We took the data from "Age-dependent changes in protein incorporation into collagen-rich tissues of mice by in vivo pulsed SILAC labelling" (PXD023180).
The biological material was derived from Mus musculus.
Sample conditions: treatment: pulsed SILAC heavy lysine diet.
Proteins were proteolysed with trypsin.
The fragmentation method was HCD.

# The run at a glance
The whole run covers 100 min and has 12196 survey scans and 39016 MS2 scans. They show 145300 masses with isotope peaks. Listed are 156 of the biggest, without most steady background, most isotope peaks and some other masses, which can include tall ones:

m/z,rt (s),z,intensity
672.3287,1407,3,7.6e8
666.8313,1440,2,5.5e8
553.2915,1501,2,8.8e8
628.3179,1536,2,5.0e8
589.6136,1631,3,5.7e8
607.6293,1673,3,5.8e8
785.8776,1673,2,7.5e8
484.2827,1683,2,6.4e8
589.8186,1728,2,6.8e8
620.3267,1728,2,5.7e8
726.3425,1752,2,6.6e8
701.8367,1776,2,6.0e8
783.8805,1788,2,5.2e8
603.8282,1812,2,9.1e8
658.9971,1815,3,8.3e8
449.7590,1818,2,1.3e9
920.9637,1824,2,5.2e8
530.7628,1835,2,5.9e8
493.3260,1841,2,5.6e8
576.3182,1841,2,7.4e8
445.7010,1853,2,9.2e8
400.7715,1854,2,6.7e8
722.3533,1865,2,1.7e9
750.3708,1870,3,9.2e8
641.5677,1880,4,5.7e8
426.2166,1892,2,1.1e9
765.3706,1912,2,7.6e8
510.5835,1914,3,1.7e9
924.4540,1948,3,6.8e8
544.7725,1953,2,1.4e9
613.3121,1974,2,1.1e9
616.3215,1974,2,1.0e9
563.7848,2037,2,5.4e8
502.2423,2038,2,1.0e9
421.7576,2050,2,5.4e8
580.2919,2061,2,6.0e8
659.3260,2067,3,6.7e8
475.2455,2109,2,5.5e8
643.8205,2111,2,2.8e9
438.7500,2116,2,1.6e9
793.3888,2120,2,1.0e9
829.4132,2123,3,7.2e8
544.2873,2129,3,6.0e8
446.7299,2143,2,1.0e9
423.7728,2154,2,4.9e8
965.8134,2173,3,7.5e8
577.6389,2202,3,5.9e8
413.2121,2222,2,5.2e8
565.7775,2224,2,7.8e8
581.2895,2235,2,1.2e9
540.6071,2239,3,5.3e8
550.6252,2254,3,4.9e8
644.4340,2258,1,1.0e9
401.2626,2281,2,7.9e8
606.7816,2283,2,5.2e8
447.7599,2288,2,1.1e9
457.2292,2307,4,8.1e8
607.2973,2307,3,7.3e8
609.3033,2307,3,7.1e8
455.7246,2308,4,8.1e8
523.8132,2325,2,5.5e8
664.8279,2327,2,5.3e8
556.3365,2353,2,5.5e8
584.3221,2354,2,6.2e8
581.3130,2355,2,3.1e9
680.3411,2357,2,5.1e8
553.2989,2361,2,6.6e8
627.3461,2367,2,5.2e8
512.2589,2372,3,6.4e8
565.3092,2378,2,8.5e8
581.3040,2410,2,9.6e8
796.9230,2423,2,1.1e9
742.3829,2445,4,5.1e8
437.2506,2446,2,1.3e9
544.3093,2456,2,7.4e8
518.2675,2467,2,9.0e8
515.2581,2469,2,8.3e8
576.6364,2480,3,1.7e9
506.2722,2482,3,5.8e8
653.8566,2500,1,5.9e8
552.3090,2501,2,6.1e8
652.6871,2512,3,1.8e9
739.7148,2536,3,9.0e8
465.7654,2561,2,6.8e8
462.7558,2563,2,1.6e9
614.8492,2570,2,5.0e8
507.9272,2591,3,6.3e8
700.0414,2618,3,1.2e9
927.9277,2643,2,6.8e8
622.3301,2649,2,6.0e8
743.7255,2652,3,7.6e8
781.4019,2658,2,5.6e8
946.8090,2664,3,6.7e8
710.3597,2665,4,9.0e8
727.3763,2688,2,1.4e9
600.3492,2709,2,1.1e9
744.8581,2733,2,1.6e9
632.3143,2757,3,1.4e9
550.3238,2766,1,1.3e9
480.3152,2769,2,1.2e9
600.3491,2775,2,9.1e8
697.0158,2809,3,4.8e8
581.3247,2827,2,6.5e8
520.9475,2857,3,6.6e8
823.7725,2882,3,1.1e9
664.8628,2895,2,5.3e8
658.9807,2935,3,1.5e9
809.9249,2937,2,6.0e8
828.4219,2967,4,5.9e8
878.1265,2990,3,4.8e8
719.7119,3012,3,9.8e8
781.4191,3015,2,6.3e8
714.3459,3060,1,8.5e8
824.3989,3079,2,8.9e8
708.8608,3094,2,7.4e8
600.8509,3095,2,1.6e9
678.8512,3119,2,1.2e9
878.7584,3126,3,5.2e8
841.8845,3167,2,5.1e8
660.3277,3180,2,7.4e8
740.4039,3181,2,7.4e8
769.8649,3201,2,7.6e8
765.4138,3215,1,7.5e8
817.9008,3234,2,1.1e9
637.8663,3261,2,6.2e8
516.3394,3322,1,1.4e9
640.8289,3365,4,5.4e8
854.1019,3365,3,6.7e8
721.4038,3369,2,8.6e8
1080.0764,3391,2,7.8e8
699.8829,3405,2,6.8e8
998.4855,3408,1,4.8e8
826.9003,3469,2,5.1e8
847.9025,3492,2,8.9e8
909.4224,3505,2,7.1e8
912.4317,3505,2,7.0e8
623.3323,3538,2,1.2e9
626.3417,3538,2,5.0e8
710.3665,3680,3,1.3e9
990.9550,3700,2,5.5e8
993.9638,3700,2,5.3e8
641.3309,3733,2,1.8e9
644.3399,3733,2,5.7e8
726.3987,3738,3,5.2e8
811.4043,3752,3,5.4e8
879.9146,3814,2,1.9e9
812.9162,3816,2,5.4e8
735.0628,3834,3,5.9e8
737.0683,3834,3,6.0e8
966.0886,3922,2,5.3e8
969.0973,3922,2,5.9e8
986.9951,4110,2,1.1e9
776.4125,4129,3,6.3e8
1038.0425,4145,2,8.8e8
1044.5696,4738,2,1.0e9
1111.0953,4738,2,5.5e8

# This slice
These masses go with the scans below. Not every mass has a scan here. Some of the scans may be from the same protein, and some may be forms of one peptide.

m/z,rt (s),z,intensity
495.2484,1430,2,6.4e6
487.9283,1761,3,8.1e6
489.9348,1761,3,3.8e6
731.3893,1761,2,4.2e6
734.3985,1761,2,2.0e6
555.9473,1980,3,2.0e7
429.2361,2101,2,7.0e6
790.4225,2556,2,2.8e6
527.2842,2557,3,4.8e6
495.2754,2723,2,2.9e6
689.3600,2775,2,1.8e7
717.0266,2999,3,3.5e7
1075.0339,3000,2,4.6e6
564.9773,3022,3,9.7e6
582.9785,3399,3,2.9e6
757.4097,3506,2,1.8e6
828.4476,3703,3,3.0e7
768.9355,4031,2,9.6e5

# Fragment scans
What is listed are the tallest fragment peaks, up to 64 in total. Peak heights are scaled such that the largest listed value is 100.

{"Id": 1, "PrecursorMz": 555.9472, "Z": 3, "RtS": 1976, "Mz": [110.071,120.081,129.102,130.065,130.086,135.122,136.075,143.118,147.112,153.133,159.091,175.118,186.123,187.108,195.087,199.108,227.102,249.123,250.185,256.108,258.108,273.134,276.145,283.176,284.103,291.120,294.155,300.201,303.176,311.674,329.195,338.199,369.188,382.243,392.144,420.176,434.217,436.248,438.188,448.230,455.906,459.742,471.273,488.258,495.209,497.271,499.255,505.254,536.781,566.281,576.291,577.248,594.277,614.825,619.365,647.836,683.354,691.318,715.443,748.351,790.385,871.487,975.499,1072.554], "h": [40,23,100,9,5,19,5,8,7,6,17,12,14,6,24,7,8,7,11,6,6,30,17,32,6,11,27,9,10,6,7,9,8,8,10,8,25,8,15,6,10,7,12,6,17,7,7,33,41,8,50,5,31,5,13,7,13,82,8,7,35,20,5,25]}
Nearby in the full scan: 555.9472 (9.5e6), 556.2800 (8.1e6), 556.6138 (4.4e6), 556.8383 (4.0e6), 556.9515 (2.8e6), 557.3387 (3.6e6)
Proposed sequence: NWHGVPGKVDAAMAGR
Confidence in the match: almost certain
Source protein: Vitronectin (Vtn, P29788)
Identified fragments: 175.12 is y1 | 303.18 is y3 | 434.22 is y4 | 505.25 is y5 | 576.29 is y6 | 790.39 is y8 | 459.74 is y9++ | 1072.55 is y11 | 536.78 is y11++ | 614.83 is y13++ | 683.35 is y14++ | 455.91 is y14+++ | 438.19 is b3 | 495.21 is b4 | 594.28 is b5 | 748.35 is b7 | 488.26 is b9++ | 284.10 is b2-NH3 | 420.18 is b3-H2O | 577.25 is b5-NH3 | 273.13 is a2 | 566.28 is a5 | 186.12 is internal GK | 195.09 is internal HG | 258.11 is internal DAA | 283.18 is internal PGK | 294.16 is internal HGV | 382.24 is internal VPGK | 497.27 is internal PGKVD | 110.07 is Imm-H | 159.09 is Imm-W

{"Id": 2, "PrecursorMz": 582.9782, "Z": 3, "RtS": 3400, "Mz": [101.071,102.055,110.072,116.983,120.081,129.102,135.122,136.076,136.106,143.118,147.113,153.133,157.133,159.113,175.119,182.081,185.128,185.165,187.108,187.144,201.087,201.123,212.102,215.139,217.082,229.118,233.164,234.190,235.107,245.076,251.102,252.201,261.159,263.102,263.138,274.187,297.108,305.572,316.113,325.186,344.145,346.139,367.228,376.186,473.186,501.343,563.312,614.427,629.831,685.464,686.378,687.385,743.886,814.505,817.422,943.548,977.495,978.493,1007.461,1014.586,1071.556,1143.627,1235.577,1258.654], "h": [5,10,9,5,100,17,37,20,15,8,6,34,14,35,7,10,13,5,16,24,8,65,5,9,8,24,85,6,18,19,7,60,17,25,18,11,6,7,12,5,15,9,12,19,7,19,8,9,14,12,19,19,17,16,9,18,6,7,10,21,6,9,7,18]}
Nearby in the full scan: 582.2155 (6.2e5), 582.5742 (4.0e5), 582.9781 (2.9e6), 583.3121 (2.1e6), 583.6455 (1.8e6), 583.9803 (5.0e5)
Proposed sequence: IFDIDEAEEAIK(+6.02)DVK(+6.02)
Confidence in the match: almost certain
Source protein: Eukaryotic translation initiation factor 2 subunit 2 (Eif2s2, Q99L45)
Identified fragments: 153.13 is y1 | 252.20 is y2 | 367.23 is y3 | 501.34 is y4 | 614.43 is y5 | 685.46 is y6 | 814.51 is y7 | 943.55 is y8 | 1014.59 is y9 | 1143.63 is y10 | 1258.65 is y11 | 629.83 is y11++ | 686.38 is y12++ | 743.89 is y13++ | 817.42 is y14++ | 261.16 is b2 | 376.19 is b3 | 135.12 is y1-H2O | 136.11 is y1-NH3 | 234.19 is y2-H2O | 563.31 is y10-H2O++ | 233.16 is a2 | 157.13 is internal AI-CO | 185.13 is internal AI | 201.09 is internal EA | 201.12 is internal DI-CO | 217.08 is internal DE-CO | 229.12 is internal DI | 235.11 is internal FD-CO | 245.08 is internal DE | 263.10 is internal FD | 316.11 is internal DEA | 344.15 is internal DID | 473.19 is internal DIDE | 102.06 is Imm-E | 120.08 is Imm-F

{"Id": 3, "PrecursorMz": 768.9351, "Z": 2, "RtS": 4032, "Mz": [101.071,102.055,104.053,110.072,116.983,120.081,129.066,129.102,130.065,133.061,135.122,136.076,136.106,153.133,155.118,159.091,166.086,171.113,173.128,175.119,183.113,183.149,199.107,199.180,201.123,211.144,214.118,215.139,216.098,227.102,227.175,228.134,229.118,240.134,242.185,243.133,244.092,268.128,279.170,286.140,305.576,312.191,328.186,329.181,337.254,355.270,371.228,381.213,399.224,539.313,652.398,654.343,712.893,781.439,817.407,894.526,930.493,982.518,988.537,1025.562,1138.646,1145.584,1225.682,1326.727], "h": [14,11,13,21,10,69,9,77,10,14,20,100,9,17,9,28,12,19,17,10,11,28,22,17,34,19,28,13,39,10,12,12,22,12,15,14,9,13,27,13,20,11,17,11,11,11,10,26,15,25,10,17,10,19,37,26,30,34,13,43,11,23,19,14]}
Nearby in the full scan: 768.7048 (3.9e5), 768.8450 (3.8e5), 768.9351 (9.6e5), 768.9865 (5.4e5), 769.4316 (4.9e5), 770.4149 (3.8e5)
Proposed sequence: LPTSIMLEISDALK(+6.02)
Confidence in the match: almost certain
Source protein: ABI family member 3 binding protein (Abi3bp, A0A338P6S8)
Identified fragments: 153.13 is y1 | 337.25 is y3 | 539.31 is y5 | 652.40 is y6 | 781.44 is y7 | 894.53 is y8 | 1025.56 is y9 | 1138.65 is y10 | 1225.68 is y11 | 1326.73 is y12 | 211.14 is b2 | 312.19 is b3 | 399.22 is b4 | 135.12 is y1-H2O | 136.11 is y1-NH3 | 381.21 is b4-H2O | 183.15 is a2 | 371.23 is a4 | 268.13 is internal PTS-H2O | 286.14 is internal PTS | 102.06 is Imm-E | 104.05 is Imm-M

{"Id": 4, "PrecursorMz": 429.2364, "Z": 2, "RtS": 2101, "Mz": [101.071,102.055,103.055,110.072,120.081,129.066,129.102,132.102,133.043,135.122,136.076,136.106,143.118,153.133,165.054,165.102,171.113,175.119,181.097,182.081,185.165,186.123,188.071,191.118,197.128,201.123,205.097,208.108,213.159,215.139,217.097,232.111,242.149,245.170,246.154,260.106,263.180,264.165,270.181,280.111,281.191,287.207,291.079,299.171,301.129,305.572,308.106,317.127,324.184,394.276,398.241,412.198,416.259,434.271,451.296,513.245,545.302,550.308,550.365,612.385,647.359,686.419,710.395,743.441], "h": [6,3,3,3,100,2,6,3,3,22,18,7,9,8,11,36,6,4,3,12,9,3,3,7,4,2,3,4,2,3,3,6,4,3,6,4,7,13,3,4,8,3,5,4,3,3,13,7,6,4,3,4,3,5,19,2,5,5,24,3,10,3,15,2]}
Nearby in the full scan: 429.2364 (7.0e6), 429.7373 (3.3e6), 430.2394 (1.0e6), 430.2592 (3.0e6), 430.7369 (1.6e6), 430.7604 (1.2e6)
Proposed sequence: FC(+57.02)VGLQK(+6.02)
Confidence in the match: almost certain
Source protein: Creatine kinase M-type (Ckm, P07310)
Identified fragments: 153.13 is y1 | 281.19 is y2 | 394.28 is y3 | 451.30 is y4 | 550.37 is y5 | 710.40 is y6 | 308.11 is b2 | 135.12 is y1-H2O | 136.11 is y1-NH3 | 263.18 is y2-H2O | 264.17 is y2-NH3 | 434.27 is y4-NH3 | 280.11 is a2 | 143.12 is internal GL-CO | 171.11 is internal GL | 232.11 is internal C(+57.02)V-CO | 242.15 is internal LQ | 260.11 is internal C(+57.02)V | 270.18 is internal VGL | 299.17 is internal GLQ | 317.13 is internal C(+57.02)VG | 398.24 is internal VGLQ | 101.07 is Imm-Q | 120.08 is Imm-F | 133.04 is Imm-C(cam)

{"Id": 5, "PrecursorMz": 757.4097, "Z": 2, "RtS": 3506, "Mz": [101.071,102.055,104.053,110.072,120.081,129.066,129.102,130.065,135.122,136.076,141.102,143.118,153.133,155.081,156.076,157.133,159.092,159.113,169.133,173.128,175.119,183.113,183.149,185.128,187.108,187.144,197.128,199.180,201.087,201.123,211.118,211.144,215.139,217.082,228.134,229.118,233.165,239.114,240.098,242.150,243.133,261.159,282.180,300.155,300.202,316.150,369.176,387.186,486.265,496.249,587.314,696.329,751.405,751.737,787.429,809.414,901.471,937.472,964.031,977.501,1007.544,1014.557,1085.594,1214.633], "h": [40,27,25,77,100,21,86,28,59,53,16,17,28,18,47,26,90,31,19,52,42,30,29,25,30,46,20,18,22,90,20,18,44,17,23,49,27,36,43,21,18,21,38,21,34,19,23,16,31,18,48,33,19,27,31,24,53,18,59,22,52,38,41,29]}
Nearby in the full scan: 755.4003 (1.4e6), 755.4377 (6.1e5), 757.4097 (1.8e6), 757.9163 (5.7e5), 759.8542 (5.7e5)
Proposed sequence: LSVEALNSLTGEFK(+6.02)
Confidence in the match: highly likely
Source protein: Creatine kinase M-type (Ckm, P07310)
Identified fragments: 153.13 is y1 | 300.20 is y2 | 486.27 is y4 | 587.31 is y5 | 787.43 is y7 | 901.47 is y8 | 1014.56 is y9 | 201.12 is b2 | 1085.59 is b11 | 1214.63 is b12 | 135.12 is y1-H2O | 183.11 is b2-H2O | 282.18 is b3-H2O | 173.13 is a2 | 300.16 is internal VEA | 316.15 is internal SVE | 387.19 is internal SVEA | 102.06 is Imm-E | 120.08 is Imm-F

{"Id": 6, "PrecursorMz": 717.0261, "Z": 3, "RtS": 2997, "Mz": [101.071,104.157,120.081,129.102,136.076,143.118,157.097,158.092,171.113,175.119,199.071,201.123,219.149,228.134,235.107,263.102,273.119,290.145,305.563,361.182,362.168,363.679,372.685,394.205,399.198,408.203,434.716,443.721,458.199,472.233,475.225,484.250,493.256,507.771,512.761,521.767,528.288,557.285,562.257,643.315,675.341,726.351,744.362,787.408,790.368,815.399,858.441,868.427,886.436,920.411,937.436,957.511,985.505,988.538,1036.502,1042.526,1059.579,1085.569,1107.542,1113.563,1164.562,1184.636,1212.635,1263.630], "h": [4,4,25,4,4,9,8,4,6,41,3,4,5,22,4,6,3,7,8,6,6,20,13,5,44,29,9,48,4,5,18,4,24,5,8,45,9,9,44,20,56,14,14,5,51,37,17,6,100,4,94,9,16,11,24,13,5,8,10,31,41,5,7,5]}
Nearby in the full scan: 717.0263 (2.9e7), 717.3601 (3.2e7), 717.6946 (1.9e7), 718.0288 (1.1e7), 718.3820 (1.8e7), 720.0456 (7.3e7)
Proposed sequence: RGTGGVDTAAVGAVFDISNADR
Confidence in the match: almost certain
Source protein: Creatine kinase M-type (Ckm, P07310)
Identified fragments: 175.12 is y1 | 290.15 is y2 | 361.18 is y3 | 475.23 is y4 | 562.26 is y5 | 675.34 is y6 | 790.37 is y7 | 937.44 is y8 | 1036.50 is y9 | 1107.54 is y10 | 1164.56 is y11 | 1263.63 is y12 | 158.09 is b3++ | 528.29 is b6 | 643.32 is b7 | 744.36 is b8 | 372.69 is b8++ | 815.40 is b9 | 408.20 is b9++ | 886.44 is b10 | 443.72 is b10++ | 985.51 is b11 | 493.26 is b11++ | 1042.53 is b12 | 521.77 is b12++ | 1113.56 is b13 | 557.29 is b13++ | 1212.64 is b14 | 273.12 is y2-NH3 | 458.20 is y4-NH3 | 920.41 is y8-NH3 | 726.35 is b8-H2O | 363.68 is b8-H2O++ | 399.20 is b9-H2O++ | 868.43 is b10-H2O | 434.72 is b10-H2O++ | 484.25 is b11-H2O++ | 512.76 is b12-H2O++ | 787.41 is a9 | 858.44 is a10 | 957.51 is a11 | 1085.57 is a13 | 1184.64 is a14 | 129.10 is internal GV-CO | 143.12 is internal AV-CO | 157.10 is internal GV | 171.11 is internal AV | 201.12 is internal IS | 228.13 is internal AVG | 235.11 is internal FD-CO | 263.10 is internal FD | 362.17 is internal VFD | 120.08 is Imm-F

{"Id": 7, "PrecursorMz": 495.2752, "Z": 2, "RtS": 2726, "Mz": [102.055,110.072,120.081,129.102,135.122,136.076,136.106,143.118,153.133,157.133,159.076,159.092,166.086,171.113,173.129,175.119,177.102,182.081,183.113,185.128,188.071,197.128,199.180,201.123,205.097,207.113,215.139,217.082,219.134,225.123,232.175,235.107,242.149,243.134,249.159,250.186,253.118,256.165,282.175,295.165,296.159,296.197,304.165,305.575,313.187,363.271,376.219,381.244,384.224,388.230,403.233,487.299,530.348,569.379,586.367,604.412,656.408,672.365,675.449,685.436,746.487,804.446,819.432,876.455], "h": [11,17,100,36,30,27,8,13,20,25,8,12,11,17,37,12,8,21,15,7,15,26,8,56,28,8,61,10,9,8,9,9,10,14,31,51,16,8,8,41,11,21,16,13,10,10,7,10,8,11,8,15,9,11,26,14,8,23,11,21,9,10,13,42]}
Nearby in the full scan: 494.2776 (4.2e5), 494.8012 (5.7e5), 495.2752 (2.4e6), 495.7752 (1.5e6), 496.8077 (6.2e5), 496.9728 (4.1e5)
Proposed sequence: IGFGSFVEK(+6.02)
Confidence in the match: about even
Next best: LGFGSFVEK(+6.02) (about even)
The I/L forms fit the peaks equally well.
Source protein: Integrin beta-1 (Itgb1, P09055) (or a close relative)
Identified fragments under the best match: 153.13 is y1 | 282.18 is y2 | 381.24 is y3 | 672.37 is y6 | 819.43 is y7 | 876.46 is y8 | 171.11 is b2 | 135.12 is y1-H2O | 136.11 is y1-NH3 | 143.12 is a2 | 102.06 is Imm-E | 120.08 is Imm-F

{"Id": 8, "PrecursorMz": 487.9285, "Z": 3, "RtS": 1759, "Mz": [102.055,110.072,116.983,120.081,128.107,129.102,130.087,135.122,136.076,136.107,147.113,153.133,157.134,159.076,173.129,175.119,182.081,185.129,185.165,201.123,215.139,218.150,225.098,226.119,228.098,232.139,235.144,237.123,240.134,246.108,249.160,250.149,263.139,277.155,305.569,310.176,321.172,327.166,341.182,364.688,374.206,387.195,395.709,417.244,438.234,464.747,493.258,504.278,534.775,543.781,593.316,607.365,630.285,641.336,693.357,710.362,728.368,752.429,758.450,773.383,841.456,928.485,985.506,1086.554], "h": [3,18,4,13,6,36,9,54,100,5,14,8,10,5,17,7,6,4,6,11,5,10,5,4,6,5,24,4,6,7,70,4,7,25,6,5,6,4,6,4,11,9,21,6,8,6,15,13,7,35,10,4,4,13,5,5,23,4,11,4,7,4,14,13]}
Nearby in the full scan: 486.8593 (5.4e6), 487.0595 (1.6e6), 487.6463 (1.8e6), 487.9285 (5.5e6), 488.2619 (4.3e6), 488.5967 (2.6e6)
Proposed sequence: IYVTGSLSHSAQAK
Confidence in the match: almost certain
Source protein: Vitronectin (Vtn, P29788)
Identified fragments: 147.11 is y1 | 218.15 is y2 | 417.24 is y4 | 504.28 is y5 | 641.34 is y6 | 321.17 is y6++ | 728.37 is y7 | 364.69 is y7++ | 841.46 is y8 | 928.49 is y9 | 464.75 is y9++ | 985.51 is y10 | 493.26 is y10++ | 1086.55 is y11 | 543.78 is y11++ | 593.32 is y12++ | 277.16 is b2 | 129.10 is y1-H2O | 130.09 is y1-NH3 | 201.12 is y2-NH3 | 710.36 is y7-H2O | 534.78 is y11-H2O++ | 249.16 is a2 | 159.08 is internal TG | 225.10 is internal SH | 228.10 is internal TGS-H2O | 235.14 is internal YV-CO | 246.11 is internal TGS | 263.14 is internal YV | 110.07 is Imm-H | 136.08 is Imm-Y

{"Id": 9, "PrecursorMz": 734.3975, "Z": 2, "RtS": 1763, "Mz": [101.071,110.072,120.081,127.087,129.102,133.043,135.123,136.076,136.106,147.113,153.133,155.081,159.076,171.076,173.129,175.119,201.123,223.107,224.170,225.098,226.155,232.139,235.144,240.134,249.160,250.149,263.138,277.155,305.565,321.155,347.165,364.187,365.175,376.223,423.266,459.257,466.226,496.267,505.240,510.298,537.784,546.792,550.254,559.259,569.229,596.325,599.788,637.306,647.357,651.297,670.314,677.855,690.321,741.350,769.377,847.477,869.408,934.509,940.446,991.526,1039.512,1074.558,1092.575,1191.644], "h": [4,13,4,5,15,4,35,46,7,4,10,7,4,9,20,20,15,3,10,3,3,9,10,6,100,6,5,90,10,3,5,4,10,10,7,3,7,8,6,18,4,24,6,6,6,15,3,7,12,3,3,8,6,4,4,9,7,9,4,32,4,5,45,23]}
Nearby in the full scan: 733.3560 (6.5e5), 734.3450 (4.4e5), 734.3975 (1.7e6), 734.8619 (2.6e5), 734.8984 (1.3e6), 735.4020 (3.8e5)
Relative to scan 8, this peptide measures about 6.02 Da heavier. The peaks in common include that scan's b2. Moved by the same mass: scan 8's y1 to 153.13, y2 to 224.17, y4 to 423.27, y5 to 510.30, y6 to 647.36.
Proposed sequence: IYVTGSLSHSAQAK(+6.02)
Confidence in the match: almost certain
Source protein: Vitronectin (Vtn, P29788)
Identified fragments: 153.13 is y1 | 224.17 is y2 | 423.27 is y4 | 510.30 is y5 | 647.36 is y6 | 847.48 is y8 | 934.51 is y9 | 991.53 is y10 | 496.27 is y10++ | 1092.58 is y11 | 546.79 is y11++ | 1191.64 is y12 | 596.33 is y12++ | 677.86 is y13++ | 277.16 is b2 | 376.22 is b3 | 135.12 is y1-H2O | 136.11 is y1-NH3 | 1074.56 is y11-H2O | 537.78 is y11-H2O++ | 459.26 is b4-H2O | 249.16 is a2 | 159.08 is internal TG | 173.13 is internal VT-CO | 201.12 is internal VT | 225.10 is internal SH | 235.14 is internal YV-CO | 263.14 is internal YV | 364.19 is internal YVT | 101.07 is Imm-Q | 110.07 is Imm-H | 136.08 is Imm-Y

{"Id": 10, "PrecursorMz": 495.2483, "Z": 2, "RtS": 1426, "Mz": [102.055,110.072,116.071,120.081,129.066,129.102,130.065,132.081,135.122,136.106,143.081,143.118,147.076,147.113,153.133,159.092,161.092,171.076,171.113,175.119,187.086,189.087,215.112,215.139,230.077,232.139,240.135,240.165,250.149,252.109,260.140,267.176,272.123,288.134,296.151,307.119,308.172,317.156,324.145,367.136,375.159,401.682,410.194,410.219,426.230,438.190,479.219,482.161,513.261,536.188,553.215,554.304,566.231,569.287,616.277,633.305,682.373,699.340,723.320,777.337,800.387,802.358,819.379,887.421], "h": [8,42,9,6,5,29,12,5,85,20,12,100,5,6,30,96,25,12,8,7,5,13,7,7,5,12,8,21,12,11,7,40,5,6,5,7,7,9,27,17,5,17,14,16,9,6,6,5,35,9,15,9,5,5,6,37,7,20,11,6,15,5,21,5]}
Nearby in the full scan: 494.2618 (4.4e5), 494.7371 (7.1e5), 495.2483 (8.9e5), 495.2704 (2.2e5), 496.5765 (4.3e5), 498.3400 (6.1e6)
Proposed sequence: GIWHNDNK(+6.02)
Confidence in the match: highly likely
Source protein: Creatine kinase M-type (Ckm, P07310) (or a close relative)
Identified fragments: 153.13 is y1 | 267.18 is y2 | 633.31 is y5 | 317.16 is y5++ | 819.38 is y6 | 410.19 is y6++ | 171.11 is b2 | 723.32 is b6 | 135.12 is y1-H2O | 136.11 is y1-NH3 | 250.15 is y2-NH3 | 479.22 is y4-NH3 | 616.28 is y5-NH3 | 802.36 is y6-NH3 | 401.68 is y6-NH3++ | 143.12 is a2 | 230.08 is internal ND | 252.11 is internal HN | 296.15 is internal WH-CO | 324.15 is internal WH | 367.14 is internal HND | 438.19 is internal WHN | 553.22 is internal WHND | 110.07 is Imm-H | 159.09 is Imm-W

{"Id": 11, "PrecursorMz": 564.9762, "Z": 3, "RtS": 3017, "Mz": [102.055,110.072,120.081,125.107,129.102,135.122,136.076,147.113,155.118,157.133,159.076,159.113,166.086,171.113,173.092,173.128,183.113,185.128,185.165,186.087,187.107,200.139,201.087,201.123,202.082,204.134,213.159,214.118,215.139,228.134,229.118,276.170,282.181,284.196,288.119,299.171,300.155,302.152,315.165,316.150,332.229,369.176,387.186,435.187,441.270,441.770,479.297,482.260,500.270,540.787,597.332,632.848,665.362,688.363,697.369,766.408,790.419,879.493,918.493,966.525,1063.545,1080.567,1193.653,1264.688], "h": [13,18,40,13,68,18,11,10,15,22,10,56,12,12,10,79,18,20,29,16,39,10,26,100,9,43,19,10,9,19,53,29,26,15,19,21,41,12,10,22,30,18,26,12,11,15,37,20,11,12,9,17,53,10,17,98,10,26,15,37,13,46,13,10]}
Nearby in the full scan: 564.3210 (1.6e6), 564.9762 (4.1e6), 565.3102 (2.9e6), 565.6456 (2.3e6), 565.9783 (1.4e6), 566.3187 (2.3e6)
Against scan 5, the neutral mass is about 179.10 Da heavier. Shared peaks include scan 5's b2. Shifted by that mass: that scan's y1 to 332.23 (y3 here), y2 to 479.30 (y4 here), y4 to 665.36 (y6 here), y5 to 766.41 (y7 here), y7 to 966.53 (y9 here).
Proposed sequence: LSVEALNSLTGEFKGK
Confidence in the match: almost certain
Source protein: Creatine kinase M-type (Ckm, P07310)
Identified fragments: 147.11 is y1 | 204.13 is y2 | 332.23 is y3 | 479.30 is y4 | 665.36 is y6 | 766.41 is y7 | 879.49 is y8 | 966.53 is y9 | 1080.57 is y10 | 540.79 is y10++ | 1193.65 is y11 | 597.33 is y11++ | 1264.69 is y12 | 632.85 is y12++ | 697.37 is y13++ | 790.42 is y15++ | 201.12 is b2 | 500.27 is b5 | 129.10 is y1-H2O | 187.11 is y2-NH3 | 1063.55 is y10-NH3 | 688.36 is y13-H2O++ | 183.11 is b2-H2O | 282.18 is b3-H2O | 482.26 is b5-H2O | 173.13 is a2 | 157.13 is internal AL-CO | 159.08 is internal TG | 173.09 is internal EA-CO | 185.13 is internal AL | 200.14 is internal LN-CO | 201.09 is internal EA | 202.08 is internal NS | 215.14 is internal LT | 228.13 is internal LN | 229.12 is internal VE | 276.17 is internal FK | 288.12 is internal TGE | 299.17 is internal ALN | 300.16 is internal VEA | 315.17 is internal LNS | 316.15 is internal SVE | 387.19 is internal SVEA | 435.19 is internal TGEF | 102.06 is Imm-E | 120.08 is Imm-F

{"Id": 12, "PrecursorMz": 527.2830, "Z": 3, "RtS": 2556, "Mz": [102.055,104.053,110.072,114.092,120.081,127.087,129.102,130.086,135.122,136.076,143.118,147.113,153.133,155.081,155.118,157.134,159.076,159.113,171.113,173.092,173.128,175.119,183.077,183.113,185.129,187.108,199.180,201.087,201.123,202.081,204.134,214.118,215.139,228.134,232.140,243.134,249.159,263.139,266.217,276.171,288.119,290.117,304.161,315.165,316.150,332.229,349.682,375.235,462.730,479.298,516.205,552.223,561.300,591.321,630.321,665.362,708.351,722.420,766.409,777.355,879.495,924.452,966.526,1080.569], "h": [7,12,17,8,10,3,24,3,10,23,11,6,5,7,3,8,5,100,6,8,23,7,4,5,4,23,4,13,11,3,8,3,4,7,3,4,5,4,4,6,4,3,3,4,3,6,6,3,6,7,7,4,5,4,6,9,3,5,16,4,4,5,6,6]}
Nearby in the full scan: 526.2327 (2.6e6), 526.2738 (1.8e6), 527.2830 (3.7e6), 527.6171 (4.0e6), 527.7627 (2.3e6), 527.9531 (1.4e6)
Relative to scan 11, the neutral mass is about 113.08 Da lighter. Recurring here: that scan's y2, y3, y4, y6, y7, y8, y9 and y10.
Proposed sequence: SVEALNSLTGEFKGK
Confidence in the match: almost certain
Source protein: Creatine kinase M-type (Ckm, P07310)
Identified fragments: 147.11 is y1 | 204.13 is y2 | 332.23 is y3 | 479.30 is y4 | 665.36 is y6 | 766.41 is y7 | 879.50 is y8 | 966.53 is y9 | 1080.57 is y10 | 187.11 is b2 | 316.15 is b3 | 129.10 is y1-H2O | 130.09 is y1-NH3 | 159.11 is a2 | 288.12 is internal TGE | 315.17 is internal LNS | 102.06 is Imm-E | 120.08 is Imm-F

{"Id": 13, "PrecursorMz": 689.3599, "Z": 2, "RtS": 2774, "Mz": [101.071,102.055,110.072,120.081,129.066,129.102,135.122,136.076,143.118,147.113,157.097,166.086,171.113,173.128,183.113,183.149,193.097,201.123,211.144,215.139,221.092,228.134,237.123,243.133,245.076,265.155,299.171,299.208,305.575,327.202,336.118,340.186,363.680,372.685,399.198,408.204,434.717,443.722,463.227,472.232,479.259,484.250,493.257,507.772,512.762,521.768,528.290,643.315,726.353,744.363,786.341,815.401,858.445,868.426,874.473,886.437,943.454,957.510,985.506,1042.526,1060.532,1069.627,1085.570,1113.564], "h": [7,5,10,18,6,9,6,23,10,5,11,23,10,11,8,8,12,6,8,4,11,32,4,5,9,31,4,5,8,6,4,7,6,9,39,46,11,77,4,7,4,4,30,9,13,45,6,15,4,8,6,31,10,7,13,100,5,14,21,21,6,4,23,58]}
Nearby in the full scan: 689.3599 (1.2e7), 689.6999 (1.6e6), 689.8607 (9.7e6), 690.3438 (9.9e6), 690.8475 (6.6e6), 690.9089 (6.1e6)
Relative to scan 6, this peptide measures about 771.35 Da lighter. The peaks in common include that scan's b9++, b10, b10++, b11, b11++, b12, b12++ and b13. Shifted by that mass: scan 6's y8 to 166.09 (y1 here), y9 to 265.16 (y2 here).
Proposed sequence: RGTGGVDTAAVGAVF
Confidence in the match: almost certain
Source protein: Creatine kinase M-type (Ckm, P07310)
Identified fragments: 166.09 is y1 | 265.16 is y2 | 528.29 is b6 | 643.32 is b7 | 744.36 is b8 | 372.69 is b8++ | 815.40 is b9 | 408.20 is b9++ | 886.44 is b10 | 443.72 is b10++ | 985.51 is b11 | 493.26 is b11++ | 1042.53 is b12 | 521.77 is b12++ | 1113.56 is b13 | 726.35 is b8-H2O | 363.68 is b8-H2O++ | 399.20 is b9-H2O++ | 868.43 is b10-H2O | 434.72 is b10-H2O++ | 484.25 is b11-H2O++ | 512.76 is b12-H2O++ | 858.45 is a10 | 957.51 is a11 | 1085.57 is a13 | 101.07 is internal GA-CO | 129.07 is internal GA | 129.10 is internal GV-CO | 143.12 is internal AV-CO | 157.10 is internal GV | 171.11 is internal AV | 228.13 is internal AVG | 299.17 is internal AAVG | 327.20 is internal VGAV | 120.08 is Imm-F

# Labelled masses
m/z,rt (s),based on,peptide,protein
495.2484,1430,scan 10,GIWHNDNK(+6.02),Ckm (or a close relative)
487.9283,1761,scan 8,IYVTGSLSHSAQAK,Vtn
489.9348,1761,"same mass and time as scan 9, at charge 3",IYVTGSLSHSAQAK(+6.02),Vtn
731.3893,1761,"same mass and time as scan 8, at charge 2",IYVTGSLSHSAQAK,Vtn
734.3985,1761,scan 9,IYVTGSLSHSAQAK(+6.02),Vtn
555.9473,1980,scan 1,NWHGVPGKVDAAMAGR,Vtn
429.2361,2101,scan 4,FC(+57.02)VGLQK(+6.02),Ckm
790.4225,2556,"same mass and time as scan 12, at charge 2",SVEALNSLTGEFKGK,Ckm
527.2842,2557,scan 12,SVEALNSLTGEFKGK,Ckm
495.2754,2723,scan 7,IGFGSFVEK(+6.02) (I or L uncertain),Itgb1 (or a close relative)
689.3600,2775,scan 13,RGTGGVDTAAVGAVF,Ckm
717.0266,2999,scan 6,RGTGGVDTAAVGAVFDISNADR,Ckm
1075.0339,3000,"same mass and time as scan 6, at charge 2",RGTGGVDTAAVGAVFDISNADR,Ckm
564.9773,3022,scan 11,LSVEALNSLTGEFKGK,Ckm
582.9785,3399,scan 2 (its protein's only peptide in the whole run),IFDIDEAEEAIK(+6.02)DVK(+6.02),Eif2s2 (rests on one peptide)
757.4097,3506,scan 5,LSVEALNSLTGEFK(+6.02),Ckm
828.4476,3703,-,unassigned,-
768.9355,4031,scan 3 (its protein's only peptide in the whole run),LPTSIMLEISDALK(+6.02),Abi3bp (rests on one peptide)

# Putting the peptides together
- Scans 1, 8 and 9: 2 peptides of Vitronectin (Vtn, P29788). These scans cover residues 337-366 of its 478 residues.
- Scans 4, 5, 6, 10, 11, 12 and 13: 7 peptides of Creatine kinase M-type (Ckm, P07310). These scans cover residues 157-172, 216-223, 253-259 and 320-341 of its 381 residues. 1 of the peptides could also come from a close relative.